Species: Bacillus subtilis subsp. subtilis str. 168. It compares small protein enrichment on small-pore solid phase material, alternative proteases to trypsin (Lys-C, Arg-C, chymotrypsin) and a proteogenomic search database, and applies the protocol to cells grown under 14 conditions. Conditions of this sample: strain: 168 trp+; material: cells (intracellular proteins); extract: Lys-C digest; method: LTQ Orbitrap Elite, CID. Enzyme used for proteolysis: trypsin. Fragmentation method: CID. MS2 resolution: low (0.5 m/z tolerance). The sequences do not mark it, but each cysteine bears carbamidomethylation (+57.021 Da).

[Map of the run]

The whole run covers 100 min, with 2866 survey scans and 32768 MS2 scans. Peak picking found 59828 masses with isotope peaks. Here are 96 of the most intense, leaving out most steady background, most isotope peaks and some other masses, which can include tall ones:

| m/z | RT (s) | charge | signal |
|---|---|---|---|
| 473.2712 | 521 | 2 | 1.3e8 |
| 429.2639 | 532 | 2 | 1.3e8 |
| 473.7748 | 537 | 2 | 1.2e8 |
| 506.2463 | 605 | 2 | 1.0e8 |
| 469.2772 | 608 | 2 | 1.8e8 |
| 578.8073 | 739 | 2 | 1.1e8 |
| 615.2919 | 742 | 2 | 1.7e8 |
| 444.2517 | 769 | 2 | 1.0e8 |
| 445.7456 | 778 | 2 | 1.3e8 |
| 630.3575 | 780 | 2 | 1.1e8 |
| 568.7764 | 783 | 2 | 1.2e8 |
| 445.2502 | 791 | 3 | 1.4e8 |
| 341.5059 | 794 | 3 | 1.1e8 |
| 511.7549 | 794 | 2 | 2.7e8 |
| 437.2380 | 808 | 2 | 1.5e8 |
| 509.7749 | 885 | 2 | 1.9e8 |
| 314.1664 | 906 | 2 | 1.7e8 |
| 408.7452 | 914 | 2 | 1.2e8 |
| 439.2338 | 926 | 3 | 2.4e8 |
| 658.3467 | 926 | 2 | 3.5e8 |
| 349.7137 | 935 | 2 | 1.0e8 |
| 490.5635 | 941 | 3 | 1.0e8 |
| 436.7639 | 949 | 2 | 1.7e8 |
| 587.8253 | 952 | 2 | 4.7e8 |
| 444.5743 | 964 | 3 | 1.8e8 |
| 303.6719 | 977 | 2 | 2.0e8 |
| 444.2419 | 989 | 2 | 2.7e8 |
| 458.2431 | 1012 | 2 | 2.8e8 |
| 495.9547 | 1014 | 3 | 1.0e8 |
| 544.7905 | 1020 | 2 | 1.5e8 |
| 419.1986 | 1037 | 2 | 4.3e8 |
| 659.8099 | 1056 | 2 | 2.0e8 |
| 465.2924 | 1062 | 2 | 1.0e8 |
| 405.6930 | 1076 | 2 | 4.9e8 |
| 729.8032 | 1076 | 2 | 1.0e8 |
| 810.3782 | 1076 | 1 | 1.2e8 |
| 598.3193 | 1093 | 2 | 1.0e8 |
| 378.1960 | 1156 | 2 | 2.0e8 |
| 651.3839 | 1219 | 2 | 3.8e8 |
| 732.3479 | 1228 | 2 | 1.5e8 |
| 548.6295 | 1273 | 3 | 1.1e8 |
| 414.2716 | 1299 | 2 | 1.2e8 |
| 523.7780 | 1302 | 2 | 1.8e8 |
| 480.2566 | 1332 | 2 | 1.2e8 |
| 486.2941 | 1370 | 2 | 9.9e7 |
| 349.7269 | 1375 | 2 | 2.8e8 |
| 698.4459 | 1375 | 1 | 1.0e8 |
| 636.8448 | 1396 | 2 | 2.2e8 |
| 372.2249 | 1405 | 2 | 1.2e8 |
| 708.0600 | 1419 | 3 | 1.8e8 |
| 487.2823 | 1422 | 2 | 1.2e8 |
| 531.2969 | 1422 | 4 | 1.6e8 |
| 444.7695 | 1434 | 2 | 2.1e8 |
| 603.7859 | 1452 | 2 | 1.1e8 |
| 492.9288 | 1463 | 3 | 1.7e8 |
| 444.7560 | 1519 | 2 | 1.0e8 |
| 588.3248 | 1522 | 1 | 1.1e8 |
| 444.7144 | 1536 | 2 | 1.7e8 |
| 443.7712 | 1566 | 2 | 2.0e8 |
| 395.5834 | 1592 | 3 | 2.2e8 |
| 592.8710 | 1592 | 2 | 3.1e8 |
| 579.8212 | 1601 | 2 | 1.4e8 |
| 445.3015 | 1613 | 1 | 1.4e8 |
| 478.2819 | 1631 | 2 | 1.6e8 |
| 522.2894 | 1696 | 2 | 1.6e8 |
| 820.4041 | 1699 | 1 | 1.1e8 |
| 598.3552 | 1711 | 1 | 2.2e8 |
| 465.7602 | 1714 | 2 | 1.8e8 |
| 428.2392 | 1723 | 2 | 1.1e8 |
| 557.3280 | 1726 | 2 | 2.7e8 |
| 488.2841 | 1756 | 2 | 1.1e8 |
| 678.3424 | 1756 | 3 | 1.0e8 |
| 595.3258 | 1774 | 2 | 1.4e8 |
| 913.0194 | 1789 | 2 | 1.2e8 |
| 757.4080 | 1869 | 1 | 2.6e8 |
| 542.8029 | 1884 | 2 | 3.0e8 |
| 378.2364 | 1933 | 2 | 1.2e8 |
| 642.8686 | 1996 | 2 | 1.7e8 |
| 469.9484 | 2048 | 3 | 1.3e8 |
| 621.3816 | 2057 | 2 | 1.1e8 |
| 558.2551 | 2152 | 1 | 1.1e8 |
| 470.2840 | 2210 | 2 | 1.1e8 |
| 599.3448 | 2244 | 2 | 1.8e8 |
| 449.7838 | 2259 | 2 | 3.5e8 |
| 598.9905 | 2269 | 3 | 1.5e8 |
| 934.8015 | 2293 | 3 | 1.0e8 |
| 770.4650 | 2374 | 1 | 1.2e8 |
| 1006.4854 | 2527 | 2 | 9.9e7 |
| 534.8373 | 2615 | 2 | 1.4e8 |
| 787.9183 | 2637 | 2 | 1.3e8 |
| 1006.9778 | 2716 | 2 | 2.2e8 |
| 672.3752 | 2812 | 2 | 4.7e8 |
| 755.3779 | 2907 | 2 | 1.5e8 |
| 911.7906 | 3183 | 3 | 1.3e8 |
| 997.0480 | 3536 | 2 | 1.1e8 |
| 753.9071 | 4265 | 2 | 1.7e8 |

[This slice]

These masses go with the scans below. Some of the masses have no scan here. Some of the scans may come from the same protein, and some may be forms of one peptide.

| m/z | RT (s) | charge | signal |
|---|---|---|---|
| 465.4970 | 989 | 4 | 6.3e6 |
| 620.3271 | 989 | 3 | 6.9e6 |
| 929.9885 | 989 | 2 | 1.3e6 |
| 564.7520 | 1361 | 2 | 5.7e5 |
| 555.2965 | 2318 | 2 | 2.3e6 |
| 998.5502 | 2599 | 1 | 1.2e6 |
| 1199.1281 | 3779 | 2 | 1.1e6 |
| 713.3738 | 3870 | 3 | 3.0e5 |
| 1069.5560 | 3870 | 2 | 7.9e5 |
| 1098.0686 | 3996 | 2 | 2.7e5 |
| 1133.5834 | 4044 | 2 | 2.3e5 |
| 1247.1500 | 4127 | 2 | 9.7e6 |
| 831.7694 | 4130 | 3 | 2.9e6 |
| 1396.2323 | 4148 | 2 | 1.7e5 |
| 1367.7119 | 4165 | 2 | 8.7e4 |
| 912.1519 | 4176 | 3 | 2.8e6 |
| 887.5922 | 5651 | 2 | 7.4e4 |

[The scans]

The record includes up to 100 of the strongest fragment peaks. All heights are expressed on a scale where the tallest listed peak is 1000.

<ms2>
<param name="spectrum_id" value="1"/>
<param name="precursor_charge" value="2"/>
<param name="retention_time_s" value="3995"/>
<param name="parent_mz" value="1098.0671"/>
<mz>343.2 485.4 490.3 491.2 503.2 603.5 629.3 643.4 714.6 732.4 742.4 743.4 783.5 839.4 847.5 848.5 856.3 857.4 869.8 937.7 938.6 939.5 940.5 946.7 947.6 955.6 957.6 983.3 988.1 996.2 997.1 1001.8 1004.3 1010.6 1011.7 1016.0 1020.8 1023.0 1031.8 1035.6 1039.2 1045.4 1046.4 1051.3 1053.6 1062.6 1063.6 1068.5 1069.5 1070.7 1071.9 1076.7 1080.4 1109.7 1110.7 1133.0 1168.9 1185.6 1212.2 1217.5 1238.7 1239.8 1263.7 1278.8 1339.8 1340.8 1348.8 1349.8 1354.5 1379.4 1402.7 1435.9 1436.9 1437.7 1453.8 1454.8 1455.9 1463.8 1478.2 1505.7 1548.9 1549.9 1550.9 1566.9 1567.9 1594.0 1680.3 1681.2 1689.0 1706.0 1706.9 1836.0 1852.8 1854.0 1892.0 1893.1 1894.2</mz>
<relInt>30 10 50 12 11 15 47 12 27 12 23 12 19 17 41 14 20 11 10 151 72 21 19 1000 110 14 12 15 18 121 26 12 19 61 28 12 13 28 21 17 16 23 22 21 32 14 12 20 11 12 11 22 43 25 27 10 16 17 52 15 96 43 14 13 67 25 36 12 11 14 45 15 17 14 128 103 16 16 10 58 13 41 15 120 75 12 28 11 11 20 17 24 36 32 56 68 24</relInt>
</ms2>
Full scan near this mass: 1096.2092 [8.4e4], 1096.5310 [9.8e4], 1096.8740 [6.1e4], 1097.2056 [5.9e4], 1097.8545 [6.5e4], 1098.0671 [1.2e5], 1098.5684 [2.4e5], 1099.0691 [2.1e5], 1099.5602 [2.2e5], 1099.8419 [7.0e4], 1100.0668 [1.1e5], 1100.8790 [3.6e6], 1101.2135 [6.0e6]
Assignment: GFVPDILNTEVYDEIFPVK (almost certain)
Protein: Cysteine synthase (cysK, P37887)
Matched peaks: 946.7 = y16++, 937.7 = y16-H2O++, 1453.8 = y12, 996.2 = y17++, 1566.9 = y13, 1454.8 = y12 isotope, 1238.7 = y10, 1567.9 = y13 isotope, 1893.1 = y16 isotope, 1339.8 = y11, 1010.6 = y8, 1892.0 = y16, 490.3 = y4, 629.3 = b6, 1239.8 = y10 isotope, 847.5 = y7, 1549.9 = y13-NH3, 1348.8 = b12, 343.2 = y3, 1011.7 = y8 isotope, 1340.8 = y11 isotope, 1109.7 = y9, 1836.0 = b16-NH3, 742.4 = b7, 1550.9 = y13-NH3 isotope, 848.5 = y7 isotope, 491.2 = y4 isotope, 1349.8 = b12 isotope, 743.4 = b7 isotope

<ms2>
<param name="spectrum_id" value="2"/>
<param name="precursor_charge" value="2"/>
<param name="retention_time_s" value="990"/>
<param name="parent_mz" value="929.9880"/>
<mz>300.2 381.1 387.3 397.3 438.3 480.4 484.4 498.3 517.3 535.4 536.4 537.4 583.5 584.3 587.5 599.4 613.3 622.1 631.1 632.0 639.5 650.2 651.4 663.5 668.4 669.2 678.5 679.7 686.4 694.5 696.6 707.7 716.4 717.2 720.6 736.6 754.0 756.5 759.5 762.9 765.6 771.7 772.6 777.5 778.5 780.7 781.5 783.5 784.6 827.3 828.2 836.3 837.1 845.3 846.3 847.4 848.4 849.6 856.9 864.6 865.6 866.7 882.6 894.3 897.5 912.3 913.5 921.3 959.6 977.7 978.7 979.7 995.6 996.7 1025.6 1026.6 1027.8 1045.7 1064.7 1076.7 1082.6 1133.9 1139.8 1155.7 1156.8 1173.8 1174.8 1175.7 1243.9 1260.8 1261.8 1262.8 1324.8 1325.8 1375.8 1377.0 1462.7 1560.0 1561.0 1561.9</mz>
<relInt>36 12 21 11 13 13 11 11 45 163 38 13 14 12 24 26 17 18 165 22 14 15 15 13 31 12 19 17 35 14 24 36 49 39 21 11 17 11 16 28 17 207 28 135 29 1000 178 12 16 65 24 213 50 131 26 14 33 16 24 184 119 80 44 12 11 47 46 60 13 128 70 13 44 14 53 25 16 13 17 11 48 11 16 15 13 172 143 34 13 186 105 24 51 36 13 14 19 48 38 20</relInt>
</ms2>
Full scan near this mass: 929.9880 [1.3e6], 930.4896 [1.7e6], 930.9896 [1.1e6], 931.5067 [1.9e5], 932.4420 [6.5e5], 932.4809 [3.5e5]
Assignment: AVEPSDSPVLSGGKPGPHK (almost certain)
Protein: Cysteine synthase (cysK, P37887)
Matched peaks: 780.7 = y16++, 836.3 = y17-H2O++, 771.7 = y16-H2O++, 1260.8 = y13, 864.6 = y9, 1173.8 = y12, 631.1 = y13++, 535.4 = y5, 1174.8 = y12 isotope, 777.5 = y8, 845.3 = y17++, 977.7 = y10, 865.6 = y9 isotope, 1261.8 = y13 isotope, 978.7 = y10 isotope, 921.3 = parent-H2O++, 1324.8 = b14, 1560.0 = y16, 1082.6 = b11, 517.3 = y5-H2O, 882.6 = b9, 995.6 = b10, 536.4 = y5 isotope, 1561.0 = y16 isotope, 300.2 = b3, 1325.8 = b14 isotope, 686.4 = b7, 668.4 = b7-H2O, 778.5 = y8 isotope, 599.4 = b6, 587.5 = y12++, 720.6 = y7, 996.7 = b10 isotope, 669.2 = b7-H2O isotope

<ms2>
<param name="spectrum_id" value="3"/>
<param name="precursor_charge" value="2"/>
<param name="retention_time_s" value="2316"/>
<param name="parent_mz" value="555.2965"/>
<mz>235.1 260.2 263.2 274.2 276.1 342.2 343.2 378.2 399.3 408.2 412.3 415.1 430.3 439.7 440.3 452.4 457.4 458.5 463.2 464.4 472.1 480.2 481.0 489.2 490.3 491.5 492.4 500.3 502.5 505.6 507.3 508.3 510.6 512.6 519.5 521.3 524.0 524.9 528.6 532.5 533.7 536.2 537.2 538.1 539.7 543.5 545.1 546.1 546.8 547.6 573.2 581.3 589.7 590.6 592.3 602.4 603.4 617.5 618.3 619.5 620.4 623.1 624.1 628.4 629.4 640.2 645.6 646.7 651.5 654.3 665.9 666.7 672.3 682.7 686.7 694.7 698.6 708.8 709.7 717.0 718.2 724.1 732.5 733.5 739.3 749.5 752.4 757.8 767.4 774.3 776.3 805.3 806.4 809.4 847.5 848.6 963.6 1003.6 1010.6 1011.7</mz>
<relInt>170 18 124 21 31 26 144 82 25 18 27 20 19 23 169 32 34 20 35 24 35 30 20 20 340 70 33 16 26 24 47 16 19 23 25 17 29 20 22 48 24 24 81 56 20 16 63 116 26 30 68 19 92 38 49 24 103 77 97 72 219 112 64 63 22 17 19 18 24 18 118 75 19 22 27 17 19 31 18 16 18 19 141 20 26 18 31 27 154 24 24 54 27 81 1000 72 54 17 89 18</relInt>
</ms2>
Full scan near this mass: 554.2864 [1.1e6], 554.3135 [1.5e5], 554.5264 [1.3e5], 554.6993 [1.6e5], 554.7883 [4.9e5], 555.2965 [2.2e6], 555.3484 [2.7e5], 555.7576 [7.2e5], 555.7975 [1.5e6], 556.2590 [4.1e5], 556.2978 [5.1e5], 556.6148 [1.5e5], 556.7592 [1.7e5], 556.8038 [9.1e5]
Compared with scan 1, this peptide measures about 1085.54 Da lighter. The peaks in common include that scan's y3, y4, y7 and y8. Shifted by that mass: that scan's b12 to 263.2 (b2 here).
Assignment: VYDEIFPVK (almost certain)
Protein: Cysteine synthase (cysK, P37887)
Matched peaks: 847.5 = y7, 490.3 = y4, 620.4 = b5, 235.1 = a2, 767.4 = b6, 343.2 = y3, 732.5 = y6, 263.2 = b2, 546.1 = parent-H2O++, 603.4 = y5, 1010.6 = y8, 378.2 = b3, 848.6 = y7 isotope, 491.5 = y4 isotope, 963.6 = b8, 507.3 = b4, 602.4 = b5-H2O, 489.2 = b4-H2O, 733.5 = y6 isotope, 1011.7 = y8 isotope, 508.3 = b4 isotope

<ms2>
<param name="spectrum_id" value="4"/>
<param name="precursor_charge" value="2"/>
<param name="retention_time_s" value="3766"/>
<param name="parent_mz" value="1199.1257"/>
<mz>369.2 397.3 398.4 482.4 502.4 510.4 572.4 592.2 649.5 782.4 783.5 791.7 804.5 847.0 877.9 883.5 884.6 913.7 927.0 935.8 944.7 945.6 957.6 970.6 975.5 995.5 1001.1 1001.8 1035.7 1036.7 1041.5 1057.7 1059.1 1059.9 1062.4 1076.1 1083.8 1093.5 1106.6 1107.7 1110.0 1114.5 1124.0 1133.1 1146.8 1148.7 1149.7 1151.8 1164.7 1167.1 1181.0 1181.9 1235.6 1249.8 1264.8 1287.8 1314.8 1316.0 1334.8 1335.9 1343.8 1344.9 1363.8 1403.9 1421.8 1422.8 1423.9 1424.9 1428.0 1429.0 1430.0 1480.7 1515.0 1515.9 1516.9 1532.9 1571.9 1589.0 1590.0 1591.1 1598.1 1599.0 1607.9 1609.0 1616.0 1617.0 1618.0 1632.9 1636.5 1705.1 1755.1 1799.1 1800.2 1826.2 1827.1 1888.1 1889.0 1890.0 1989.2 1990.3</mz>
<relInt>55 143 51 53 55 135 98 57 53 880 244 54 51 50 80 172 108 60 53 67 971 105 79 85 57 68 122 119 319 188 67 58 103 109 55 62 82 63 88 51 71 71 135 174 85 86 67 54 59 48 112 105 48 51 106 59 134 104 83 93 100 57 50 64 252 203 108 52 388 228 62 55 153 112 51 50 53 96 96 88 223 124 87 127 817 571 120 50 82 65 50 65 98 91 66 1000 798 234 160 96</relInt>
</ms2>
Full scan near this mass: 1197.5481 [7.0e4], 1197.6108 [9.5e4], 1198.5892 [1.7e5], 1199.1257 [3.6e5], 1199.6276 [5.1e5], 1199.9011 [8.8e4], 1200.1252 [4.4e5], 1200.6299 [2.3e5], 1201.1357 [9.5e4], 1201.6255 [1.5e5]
Assignment: VLAIIPSN(+0.98)GERYLSTPLYQFD (highly likely)
Protein: Cysteine synthase (cysK, P37887)
Matched peaks: 1888.1 = y16, 944.7 = y16++, 782.4 = y6, 1616.0 = b15, 1889.0 = y16 isotope, 1617.0 = b15 isotope, 1428.0 = b13, 783.5 = y6 isotope, 1429.0 = b13 isotope, 883.5 = y7, 1989.2 = b18, 1515.0 = b14, 397.3 = b4, 510.4 = b5, 1314.8 = b12, 1001.1 = y17++, 1515.9 = b14 isotope, 884.6 = y7 isotope, 1316.0 = b12 isotope, 572.4 = y4, 1990.3 = b18 isotope, 1590.0 = y13 isotope, 1589.0 = y13, 1826.2 = b17, 970.6 = y8, 995.5 = b10, 1827.1 = b17 isotope, 1057.7 = y18++, 1151.8 = b11, 791.7 = b8-H2O, 482.4 = a5, 1571.9 = y13-NH3, 398.4 = b4 isotope

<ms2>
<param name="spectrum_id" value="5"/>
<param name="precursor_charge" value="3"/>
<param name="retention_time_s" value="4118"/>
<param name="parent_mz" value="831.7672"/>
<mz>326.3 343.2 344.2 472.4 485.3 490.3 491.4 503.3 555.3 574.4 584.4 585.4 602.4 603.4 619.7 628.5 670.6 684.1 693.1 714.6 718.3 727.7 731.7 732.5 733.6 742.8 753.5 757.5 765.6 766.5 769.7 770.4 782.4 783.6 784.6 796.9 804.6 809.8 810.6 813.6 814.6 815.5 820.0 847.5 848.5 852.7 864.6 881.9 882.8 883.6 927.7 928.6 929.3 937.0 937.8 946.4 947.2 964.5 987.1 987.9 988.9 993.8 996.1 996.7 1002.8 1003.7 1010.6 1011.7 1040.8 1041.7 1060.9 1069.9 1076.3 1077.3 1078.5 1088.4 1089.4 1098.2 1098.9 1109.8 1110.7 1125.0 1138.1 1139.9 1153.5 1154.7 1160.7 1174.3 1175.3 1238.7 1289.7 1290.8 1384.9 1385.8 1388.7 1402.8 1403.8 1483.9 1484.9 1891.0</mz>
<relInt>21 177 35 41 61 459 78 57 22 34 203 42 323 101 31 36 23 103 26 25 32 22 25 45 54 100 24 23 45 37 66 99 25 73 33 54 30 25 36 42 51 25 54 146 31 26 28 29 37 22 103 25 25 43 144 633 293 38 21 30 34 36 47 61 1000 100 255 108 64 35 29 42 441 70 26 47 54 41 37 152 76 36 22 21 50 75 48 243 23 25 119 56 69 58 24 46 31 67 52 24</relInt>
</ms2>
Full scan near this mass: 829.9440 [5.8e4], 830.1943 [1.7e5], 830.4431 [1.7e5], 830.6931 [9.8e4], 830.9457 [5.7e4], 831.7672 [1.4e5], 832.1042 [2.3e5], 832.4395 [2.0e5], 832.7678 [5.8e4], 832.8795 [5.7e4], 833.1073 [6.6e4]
Compared with scan 1, the neutral mass is about 298.16 Da heavier. The peaks in common include that scan's y3, y4, y7, y8, y9 and y17++. Shifted by that mass: scan 1's b6 to 927.7 (b10 here), b7 to 1040.8 (b11 here).
Assignment: GIGAGFVPDILNTEVYDEIFPVK (almost certain)
Protein: Cysteine synthase (cysK, P37887)
Matched peaks: 1002.8 = b19++, 946.4 = y16++ or b18++, 490.3 = y4, 1076.3 = b20++, 602.4 = b7, 1010.6 = y8, 1174.3 = b22++, 584.4 = b7-H2O, 343.2 = y3, 1109.8 = y9, 847.5 = y7, 1011.7 = y8 isotope, 927.7 = b10, 684.1 = b14-H2O++, 603.4 = y5, 742.8 = b15++, 491.4 = y4 isotope, 1110.7 = y9 isotope, 1154.7 = b12, 1384.9 = b14, 1483.9 = b15, 1040.8 = b11, 485.3 = b6-H2O, 1385.8 = b14 isotope, 503.3 = b6, 1484.9 = b15 isotope, 996.1 = y17++, 732.5 = y6, 1098.2 = y19++, 628.5 = b13++, 1041.7 = b11 isotope, 848.5 = y7 isotope, 928.6 = b10 isotope, 1891.0 = b18, 555.3 = y9++, 326.3 = y3-NH3

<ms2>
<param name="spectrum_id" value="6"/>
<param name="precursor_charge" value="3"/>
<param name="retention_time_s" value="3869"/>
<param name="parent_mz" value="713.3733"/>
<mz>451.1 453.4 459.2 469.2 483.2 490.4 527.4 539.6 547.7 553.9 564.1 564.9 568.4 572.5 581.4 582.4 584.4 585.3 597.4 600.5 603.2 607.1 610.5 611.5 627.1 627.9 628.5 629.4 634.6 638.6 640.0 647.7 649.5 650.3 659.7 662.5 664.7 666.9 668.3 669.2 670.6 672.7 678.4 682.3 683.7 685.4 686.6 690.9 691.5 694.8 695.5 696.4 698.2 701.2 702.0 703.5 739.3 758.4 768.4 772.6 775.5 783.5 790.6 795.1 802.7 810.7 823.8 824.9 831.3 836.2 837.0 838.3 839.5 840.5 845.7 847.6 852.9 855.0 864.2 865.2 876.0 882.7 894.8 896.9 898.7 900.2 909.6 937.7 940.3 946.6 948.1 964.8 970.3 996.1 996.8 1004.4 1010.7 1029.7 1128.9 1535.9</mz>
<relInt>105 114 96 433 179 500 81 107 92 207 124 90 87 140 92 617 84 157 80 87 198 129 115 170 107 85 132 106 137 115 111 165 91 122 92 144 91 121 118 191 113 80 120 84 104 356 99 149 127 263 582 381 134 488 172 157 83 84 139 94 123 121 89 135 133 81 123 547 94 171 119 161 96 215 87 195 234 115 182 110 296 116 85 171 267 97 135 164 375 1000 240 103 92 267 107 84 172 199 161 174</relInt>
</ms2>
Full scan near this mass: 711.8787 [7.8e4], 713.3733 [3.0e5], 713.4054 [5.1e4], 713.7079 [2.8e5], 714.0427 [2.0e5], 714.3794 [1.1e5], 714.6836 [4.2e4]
Against scan 1, this peptide measures about 57.02 Da lighter. The peaks in common include that scan's y4, y7, y8, y16++ and y17++. Moved by the same mass: scan 1's b6 to 572.5 (b5 here), b7 to 685.4 (b6 here).
Assignment: FVPDILNTEVYDEIFPVK (almost certain)
Protein: Cysteine synthase (cysK, P37887)
Matched peaks: 946.6 = y16++, 824.9 = b14++, 490.4 = y4, 685.4 = b6, 996.1 = y17++, 840.5 = y14++, 1029.7 = b9, 847.6 = y7, 1535.9 = b13, 1010.7 = y8, 572.5 = b5, 768.4 = b13++, 670.6 = y11++, 459.2 = b4

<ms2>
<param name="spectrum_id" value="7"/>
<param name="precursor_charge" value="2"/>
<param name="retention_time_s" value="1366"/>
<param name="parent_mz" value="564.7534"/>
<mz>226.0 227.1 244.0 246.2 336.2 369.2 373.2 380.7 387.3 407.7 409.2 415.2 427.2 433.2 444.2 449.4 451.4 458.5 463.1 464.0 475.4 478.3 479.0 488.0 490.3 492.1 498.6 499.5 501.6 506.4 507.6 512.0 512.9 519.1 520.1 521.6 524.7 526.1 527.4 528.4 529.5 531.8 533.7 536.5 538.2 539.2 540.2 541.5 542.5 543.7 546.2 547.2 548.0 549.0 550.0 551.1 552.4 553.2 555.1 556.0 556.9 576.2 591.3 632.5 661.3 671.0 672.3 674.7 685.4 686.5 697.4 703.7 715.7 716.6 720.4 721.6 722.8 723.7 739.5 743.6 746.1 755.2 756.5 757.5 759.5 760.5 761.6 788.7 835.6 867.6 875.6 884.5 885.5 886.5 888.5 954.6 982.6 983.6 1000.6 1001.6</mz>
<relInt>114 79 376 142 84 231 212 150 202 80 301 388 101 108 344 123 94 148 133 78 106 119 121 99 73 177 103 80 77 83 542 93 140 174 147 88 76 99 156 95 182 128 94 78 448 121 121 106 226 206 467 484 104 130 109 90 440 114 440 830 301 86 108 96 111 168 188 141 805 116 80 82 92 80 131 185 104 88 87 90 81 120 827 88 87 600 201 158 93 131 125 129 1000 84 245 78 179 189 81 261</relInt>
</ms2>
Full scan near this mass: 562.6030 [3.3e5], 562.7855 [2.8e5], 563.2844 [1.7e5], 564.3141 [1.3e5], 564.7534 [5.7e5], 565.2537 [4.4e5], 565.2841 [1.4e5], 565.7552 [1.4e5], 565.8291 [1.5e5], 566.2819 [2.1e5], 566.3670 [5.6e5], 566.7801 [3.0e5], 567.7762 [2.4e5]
Assignment: NEEAFEYAR (almost certain)
Protein: Cysteine synthase (cysK, P37887)
Matched peaks: 885.5 = y7, 556.0 = parent-H2O++, 756.5 = y6, 685.4 = y5, 538.2 = y4, 244.0 = b2, 444.2 = b4, 409.2 = y3, 373.2 = b3, 246.2 = y2, 720.4 = b6, 539.2 = y4 isotope, 686.5 = y5 isotope, 226.0 = b2-H2O, 591.3 = b5, 427.2 = b4-NH3, 757.5 = y6 isotope, 886.5 = y7 isotope, 954.6 = b8

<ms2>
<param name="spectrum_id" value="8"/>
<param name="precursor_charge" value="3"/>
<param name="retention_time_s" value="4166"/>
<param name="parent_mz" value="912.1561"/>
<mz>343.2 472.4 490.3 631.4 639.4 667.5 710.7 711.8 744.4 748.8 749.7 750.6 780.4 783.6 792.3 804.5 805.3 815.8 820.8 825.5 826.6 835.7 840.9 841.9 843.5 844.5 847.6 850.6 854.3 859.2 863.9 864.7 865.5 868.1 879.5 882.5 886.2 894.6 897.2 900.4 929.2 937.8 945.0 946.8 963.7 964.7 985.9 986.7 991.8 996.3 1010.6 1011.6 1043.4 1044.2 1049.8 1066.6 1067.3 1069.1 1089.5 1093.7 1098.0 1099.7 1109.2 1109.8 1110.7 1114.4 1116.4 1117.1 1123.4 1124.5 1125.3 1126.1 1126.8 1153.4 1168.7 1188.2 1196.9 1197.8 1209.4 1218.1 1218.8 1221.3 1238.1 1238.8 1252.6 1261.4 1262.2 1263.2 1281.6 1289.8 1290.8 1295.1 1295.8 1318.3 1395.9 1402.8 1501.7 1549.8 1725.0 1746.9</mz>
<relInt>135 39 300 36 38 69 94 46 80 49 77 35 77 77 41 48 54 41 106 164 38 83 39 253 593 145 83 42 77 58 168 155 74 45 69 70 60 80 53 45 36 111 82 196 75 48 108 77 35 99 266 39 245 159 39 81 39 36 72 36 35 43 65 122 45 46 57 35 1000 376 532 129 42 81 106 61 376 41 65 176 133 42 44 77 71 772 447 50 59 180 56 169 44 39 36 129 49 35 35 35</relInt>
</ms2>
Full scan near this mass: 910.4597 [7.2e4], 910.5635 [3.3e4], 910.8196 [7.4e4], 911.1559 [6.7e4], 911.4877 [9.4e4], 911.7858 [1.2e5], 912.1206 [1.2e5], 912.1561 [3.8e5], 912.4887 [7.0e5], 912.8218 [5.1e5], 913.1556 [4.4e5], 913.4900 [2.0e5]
Compared with scan 5, the neutral mass is about 241.17 Da heavier. Recurring here: that scan's y3, y4, y7, y8, y9 and y17++. Moved by the same mass: scan 5's b6 to 744.4 (b8 here), b7 to 843.5 (b9 here), b10 to 1168.7 (b12 here), b12 to 1395.9 (b14 here), b15 to 1725.0 (b17 here).
Assignment: IQGIGAGFVPDILNTEVYDEIFPVK (highly likely)
Protein: Cysteine synthase (cysK, P37887)
Matched peaks: 1123.4 = b21++, 843.5 = b9, 1196.9 = b22++, 490.3 = y4, 1010.6 = y8, 946.8 = y16++, 1295.1 = b24++, 825.5 = b9-H2O, 844.5 = b9 isotope, 343.2 = y3, 1109.8 = y9, 937.8 = y16-H2O++, 1168.7 = b12, 996.3 = y17++, 847.6 = y7, 945.0 = b18++, 1153.4 = y21-H2O++, 1066.6 = b20++, 744.4 = b8, 804.5 = b16-H2O++, 1110.7 = y9 isotope, 472.4 = y4-H2O, 1011.6 = y8 isotope, 1395.9 = b14, 1725.0 = b17

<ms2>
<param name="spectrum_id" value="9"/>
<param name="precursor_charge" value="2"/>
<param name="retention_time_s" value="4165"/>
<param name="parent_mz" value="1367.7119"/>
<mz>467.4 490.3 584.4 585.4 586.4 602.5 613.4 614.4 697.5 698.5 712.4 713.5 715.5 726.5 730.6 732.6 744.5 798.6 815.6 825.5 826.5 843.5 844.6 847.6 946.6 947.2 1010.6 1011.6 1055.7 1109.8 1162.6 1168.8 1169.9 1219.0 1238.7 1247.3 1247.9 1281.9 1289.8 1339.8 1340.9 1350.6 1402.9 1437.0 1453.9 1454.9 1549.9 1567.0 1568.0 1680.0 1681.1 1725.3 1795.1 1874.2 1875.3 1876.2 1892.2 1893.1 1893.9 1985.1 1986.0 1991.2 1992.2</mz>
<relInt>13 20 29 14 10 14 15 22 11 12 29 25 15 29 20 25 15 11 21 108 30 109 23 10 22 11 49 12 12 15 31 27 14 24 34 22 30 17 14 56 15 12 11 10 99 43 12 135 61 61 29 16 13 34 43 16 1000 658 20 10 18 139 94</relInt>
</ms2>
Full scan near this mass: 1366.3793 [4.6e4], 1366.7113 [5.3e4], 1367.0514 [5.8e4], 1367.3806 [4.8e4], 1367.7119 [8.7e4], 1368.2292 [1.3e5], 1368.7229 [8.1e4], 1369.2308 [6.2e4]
The same neutral mass as scan 8, in a different charge state and at about the same time. Shared peaks include scan 8's b8, b9, b12, y4, y7, y8, y9 and y16++.
Assignment: IQGIGAGFVPDILNTEVYDEIFPVK (highly likely)
Protein: Cysteine synthase (cysK, P37887)
Matched peaks: 1892.2 = y16, 1893.1 = y16 isotope, 1991.2 = y17, 1567.0 = y13, 843.5 = b9, 825.5 = b9-H2O, 1453.9 = y12, 1992.2 = y17 isotope, 1680.0 = y14, 1568.0 = y13 isotope, 1339.8 = y11, 1010.6 = y8, 1454.9 = y12 isotope, 1874.2 = y16-H2O, 1238.7 = y10, 1681.1 = y14 isotope, 726.5 = b8-H2O, 1168.8 = b12, 732.6 = y6, 1219.0 = y22++, 844.6 = b9 isotope, 1247.3 = y23++, 946.6 = y16++, 815.6 = a9, 490.3 = y4, 1109.8 = y9, 1340.9 = y11 isotope, 744.5 = b8, 1169.9 = b12 isotope, 1011.6 = y8 isotope, 1055.7 = b11, 847.6 = y7, 1985.1 = b19-H2O

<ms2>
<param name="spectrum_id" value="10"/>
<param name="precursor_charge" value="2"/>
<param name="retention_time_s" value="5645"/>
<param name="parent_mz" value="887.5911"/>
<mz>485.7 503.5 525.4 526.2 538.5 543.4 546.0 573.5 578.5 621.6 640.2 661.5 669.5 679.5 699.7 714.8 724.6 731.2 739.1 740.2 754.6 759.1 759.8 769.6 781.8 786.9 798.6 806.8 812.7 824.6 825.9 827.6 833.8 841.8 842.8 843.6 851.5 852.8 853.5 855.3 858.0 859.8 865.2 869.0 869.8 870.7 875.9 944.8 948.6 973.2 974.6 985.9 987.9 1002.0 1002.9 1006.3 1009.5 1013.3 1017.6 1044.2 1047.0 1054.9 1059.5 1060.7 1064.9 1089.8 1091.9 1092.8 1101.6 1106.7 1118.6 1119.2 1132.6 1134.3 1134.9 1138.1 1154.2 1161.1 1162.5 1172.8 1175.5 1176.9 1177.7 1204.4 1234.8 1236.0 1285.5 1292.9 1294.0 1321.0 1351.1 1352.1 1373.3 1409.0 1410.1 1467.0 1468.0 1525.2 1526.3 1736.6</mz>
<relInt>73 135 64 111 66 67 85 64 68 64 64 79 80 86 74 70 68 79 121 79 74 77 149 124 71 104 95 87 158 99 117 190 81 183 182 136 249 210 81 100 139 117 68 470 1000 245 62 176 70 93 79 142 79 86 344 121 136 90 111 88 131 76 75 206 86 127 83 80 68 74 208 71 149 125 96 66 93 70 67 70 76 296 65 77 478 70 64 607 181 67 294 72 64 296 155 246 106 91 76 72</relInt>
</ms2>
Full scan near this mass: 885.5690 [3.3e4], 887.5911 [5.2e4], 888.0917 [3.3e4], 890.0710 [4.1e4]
Assignment: unassigned

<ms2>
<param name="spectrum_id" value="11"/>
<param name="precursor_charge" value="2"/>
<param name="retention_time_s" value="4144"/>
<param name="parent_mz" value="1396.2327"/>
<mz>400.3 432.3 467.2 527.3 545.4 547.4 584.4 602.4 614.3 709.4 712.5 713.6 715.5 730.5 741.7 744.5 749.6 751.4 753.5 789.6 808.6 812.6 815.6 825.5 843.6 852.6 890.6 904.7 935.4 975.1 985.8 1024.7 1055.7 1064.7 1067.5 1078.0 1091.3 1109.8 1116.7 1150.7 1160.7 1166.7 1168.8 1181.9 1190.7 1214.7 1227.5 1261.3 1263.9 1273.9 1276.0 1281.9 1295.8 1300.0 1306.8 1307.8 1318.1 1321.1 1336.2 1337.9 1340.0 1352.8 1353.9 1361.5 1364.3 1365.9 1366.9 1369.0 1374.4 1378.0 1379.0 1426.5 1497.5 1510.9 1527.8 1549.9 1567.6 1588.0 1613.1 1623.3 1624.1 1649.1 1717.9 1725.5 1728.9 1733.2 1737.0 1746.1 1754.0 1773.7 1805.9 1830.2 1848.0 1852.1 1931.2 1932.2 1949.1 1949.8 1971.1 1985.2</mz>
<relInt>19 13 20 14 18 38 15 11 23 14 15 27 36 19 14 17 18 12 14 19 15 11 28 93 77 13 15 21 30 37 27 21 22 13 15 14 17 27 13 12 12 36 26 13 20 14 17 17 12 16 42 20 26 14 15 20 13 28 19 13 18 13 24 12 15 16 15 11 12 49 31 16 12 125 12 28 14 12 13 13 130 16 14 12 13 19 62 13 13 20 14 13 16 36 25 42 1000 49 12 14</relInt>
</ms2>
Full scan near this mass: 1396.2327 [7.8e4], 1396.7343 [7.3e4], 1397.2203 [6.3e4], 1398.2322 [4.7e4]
Assignment: not identified

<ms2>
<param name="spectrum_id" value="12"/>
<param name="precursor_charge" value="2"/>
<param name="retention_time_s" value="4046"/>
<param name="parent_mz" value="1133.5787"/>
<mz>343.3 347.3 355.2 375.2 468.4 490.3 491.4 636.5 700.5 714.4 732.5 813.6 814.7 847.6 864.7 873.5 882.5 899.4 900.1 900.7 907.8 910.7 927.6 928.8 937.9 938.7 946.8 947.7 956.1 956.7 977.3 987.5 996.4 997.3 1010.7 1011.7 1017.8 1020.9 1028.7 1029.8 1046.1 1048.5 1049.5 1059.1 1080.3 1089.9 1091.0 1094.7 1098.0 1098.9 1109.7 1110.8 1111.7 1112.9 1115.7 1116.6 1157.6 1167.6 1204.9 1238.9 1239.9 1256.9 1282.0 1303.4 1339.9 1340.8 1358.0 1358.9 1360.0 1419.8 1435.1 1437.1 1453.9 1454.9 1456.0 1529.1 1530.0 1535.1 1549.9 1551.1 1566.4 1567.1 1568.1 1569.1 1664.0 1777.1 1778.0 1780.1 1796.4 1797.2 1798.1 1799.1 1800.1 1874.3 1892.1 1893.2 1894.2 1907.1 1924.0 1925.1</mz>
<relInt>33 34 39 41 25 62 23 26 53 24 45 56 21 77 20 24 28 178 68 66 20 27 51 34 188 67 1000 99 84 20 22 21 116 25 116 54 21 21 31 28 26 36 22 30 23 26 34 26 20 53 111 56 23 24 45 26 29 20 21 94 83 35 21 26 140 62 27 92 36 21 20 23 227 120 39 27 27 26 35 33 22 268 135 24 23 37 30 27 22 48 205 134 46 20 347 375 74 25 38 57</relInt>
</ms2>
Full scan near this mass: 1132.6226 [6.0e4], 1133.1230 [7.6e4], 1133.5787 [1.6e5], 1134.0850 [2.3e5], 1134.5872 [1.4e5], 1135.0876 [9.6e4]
Relative to scan 1, this peptide measures about 71.02 Da heavier. Recurring here: scan 1's y8, y9, y11, y12, y13, y16, y16++ and y17++. Moved by the same mass: that scan's b6 to 700.5 (b7 here), b7 to 813.6 (b8 here), b12 to 1419.8 (b13 here).
Assignment: AGFVPDILNTEVYDEIFPVK (almost certain)
Protein: Cysteine synthase (cysK, P37887)
Matched peaks: 946.8 = y16++, 1893.2 = y16 isotope, 1892.1 = y16, 1567.1 = y13, 1453.9 = y12, 937.9 = y16-H2O++, 1339.9 = y11, 1568.1 = y13 isotope, 1454.9 = y12 isotope, 1010.7 = y8, 996.4 = y17++, 1109.7 = y9, 1238.9 = y10 or b12-H2O, 847.6 = y7, 1340.8 = y11 isotope, 490.3 = y4, 813.6 = b8, 1110.8 = y9 isotope, 700.5 = b7, 927.6 = b9, 732.5 = y6, 1924.0 = b17, 1549.9 = y13-NH3, 1256.9 = b12, 347.3 = a4, 343.3 = y3, 1551.1 = y13-NH3 isotope, 1028.7 = b10, 910.7 = b9-NH3, 1907.1 = b17-NH3, 491.4 = y4 isotope, 1664.0 = b15, 814.7 = b8 isotope, 1419.8 = b13

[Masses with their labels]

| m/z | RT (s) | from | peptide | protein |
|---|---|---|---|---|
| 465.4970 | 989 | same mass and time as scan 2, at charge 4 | AVEPSDSPVLSGGKPGPHK | cysK |
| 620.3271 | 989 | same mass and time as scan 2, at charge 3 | AVEPSDSPVLSGGKPGPHK | cysK |
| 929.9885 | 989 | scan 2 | AVEPSDSPVLSGGKPGPHK | cysK |
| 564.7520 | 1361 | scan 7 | NEEAFEYAR | cysK |
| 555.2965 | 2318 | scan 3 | VYDEIFPVK | cysK |
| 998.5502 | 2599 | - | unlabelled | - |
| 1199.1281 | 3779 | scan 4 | VLAIIPSN(+0.98)GERYLSTPLYQFD | cysK |
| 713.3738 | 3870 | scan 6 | FVPDILNTEVYDEIFPVK | cysK |
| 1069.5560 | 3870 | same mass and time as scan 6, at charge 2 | FVPDILNTEVYDEIFPVK | cysK |
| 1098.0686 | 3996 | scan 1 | GFVPDILNTEVYDEIFPVK | cysK |
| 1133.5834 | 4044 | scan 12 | AGFVPDILNTEVYDEIFPVK | cysK |
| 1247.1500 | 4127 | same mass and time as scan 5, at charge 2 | GIGAGFVPDILNTEVYDEIFPVK | cysK |
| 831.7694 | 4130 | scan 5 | GIGAGFVPDILNTEVYDEIFPVK | cysK |
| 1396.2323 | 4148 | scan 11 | unlabelled | - |
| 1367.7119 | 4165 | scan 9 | IQGIGAGFVPDILNTEVYDEIFPVK | cysK |
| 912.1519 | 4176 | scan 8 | IQGIGAGFVPDILNTEVYDEIFPVK | cysK |
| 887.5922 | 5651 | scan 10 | unlabelled | - |

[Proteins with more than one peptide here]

- Scans 1, 2, 3, 4, 5, 6, 7, 8, 9 and 12: 9 peptides of Cysteine synthase (cysK, P37887). These scans cover residues 202-254 and 288-308 of its 308 residues.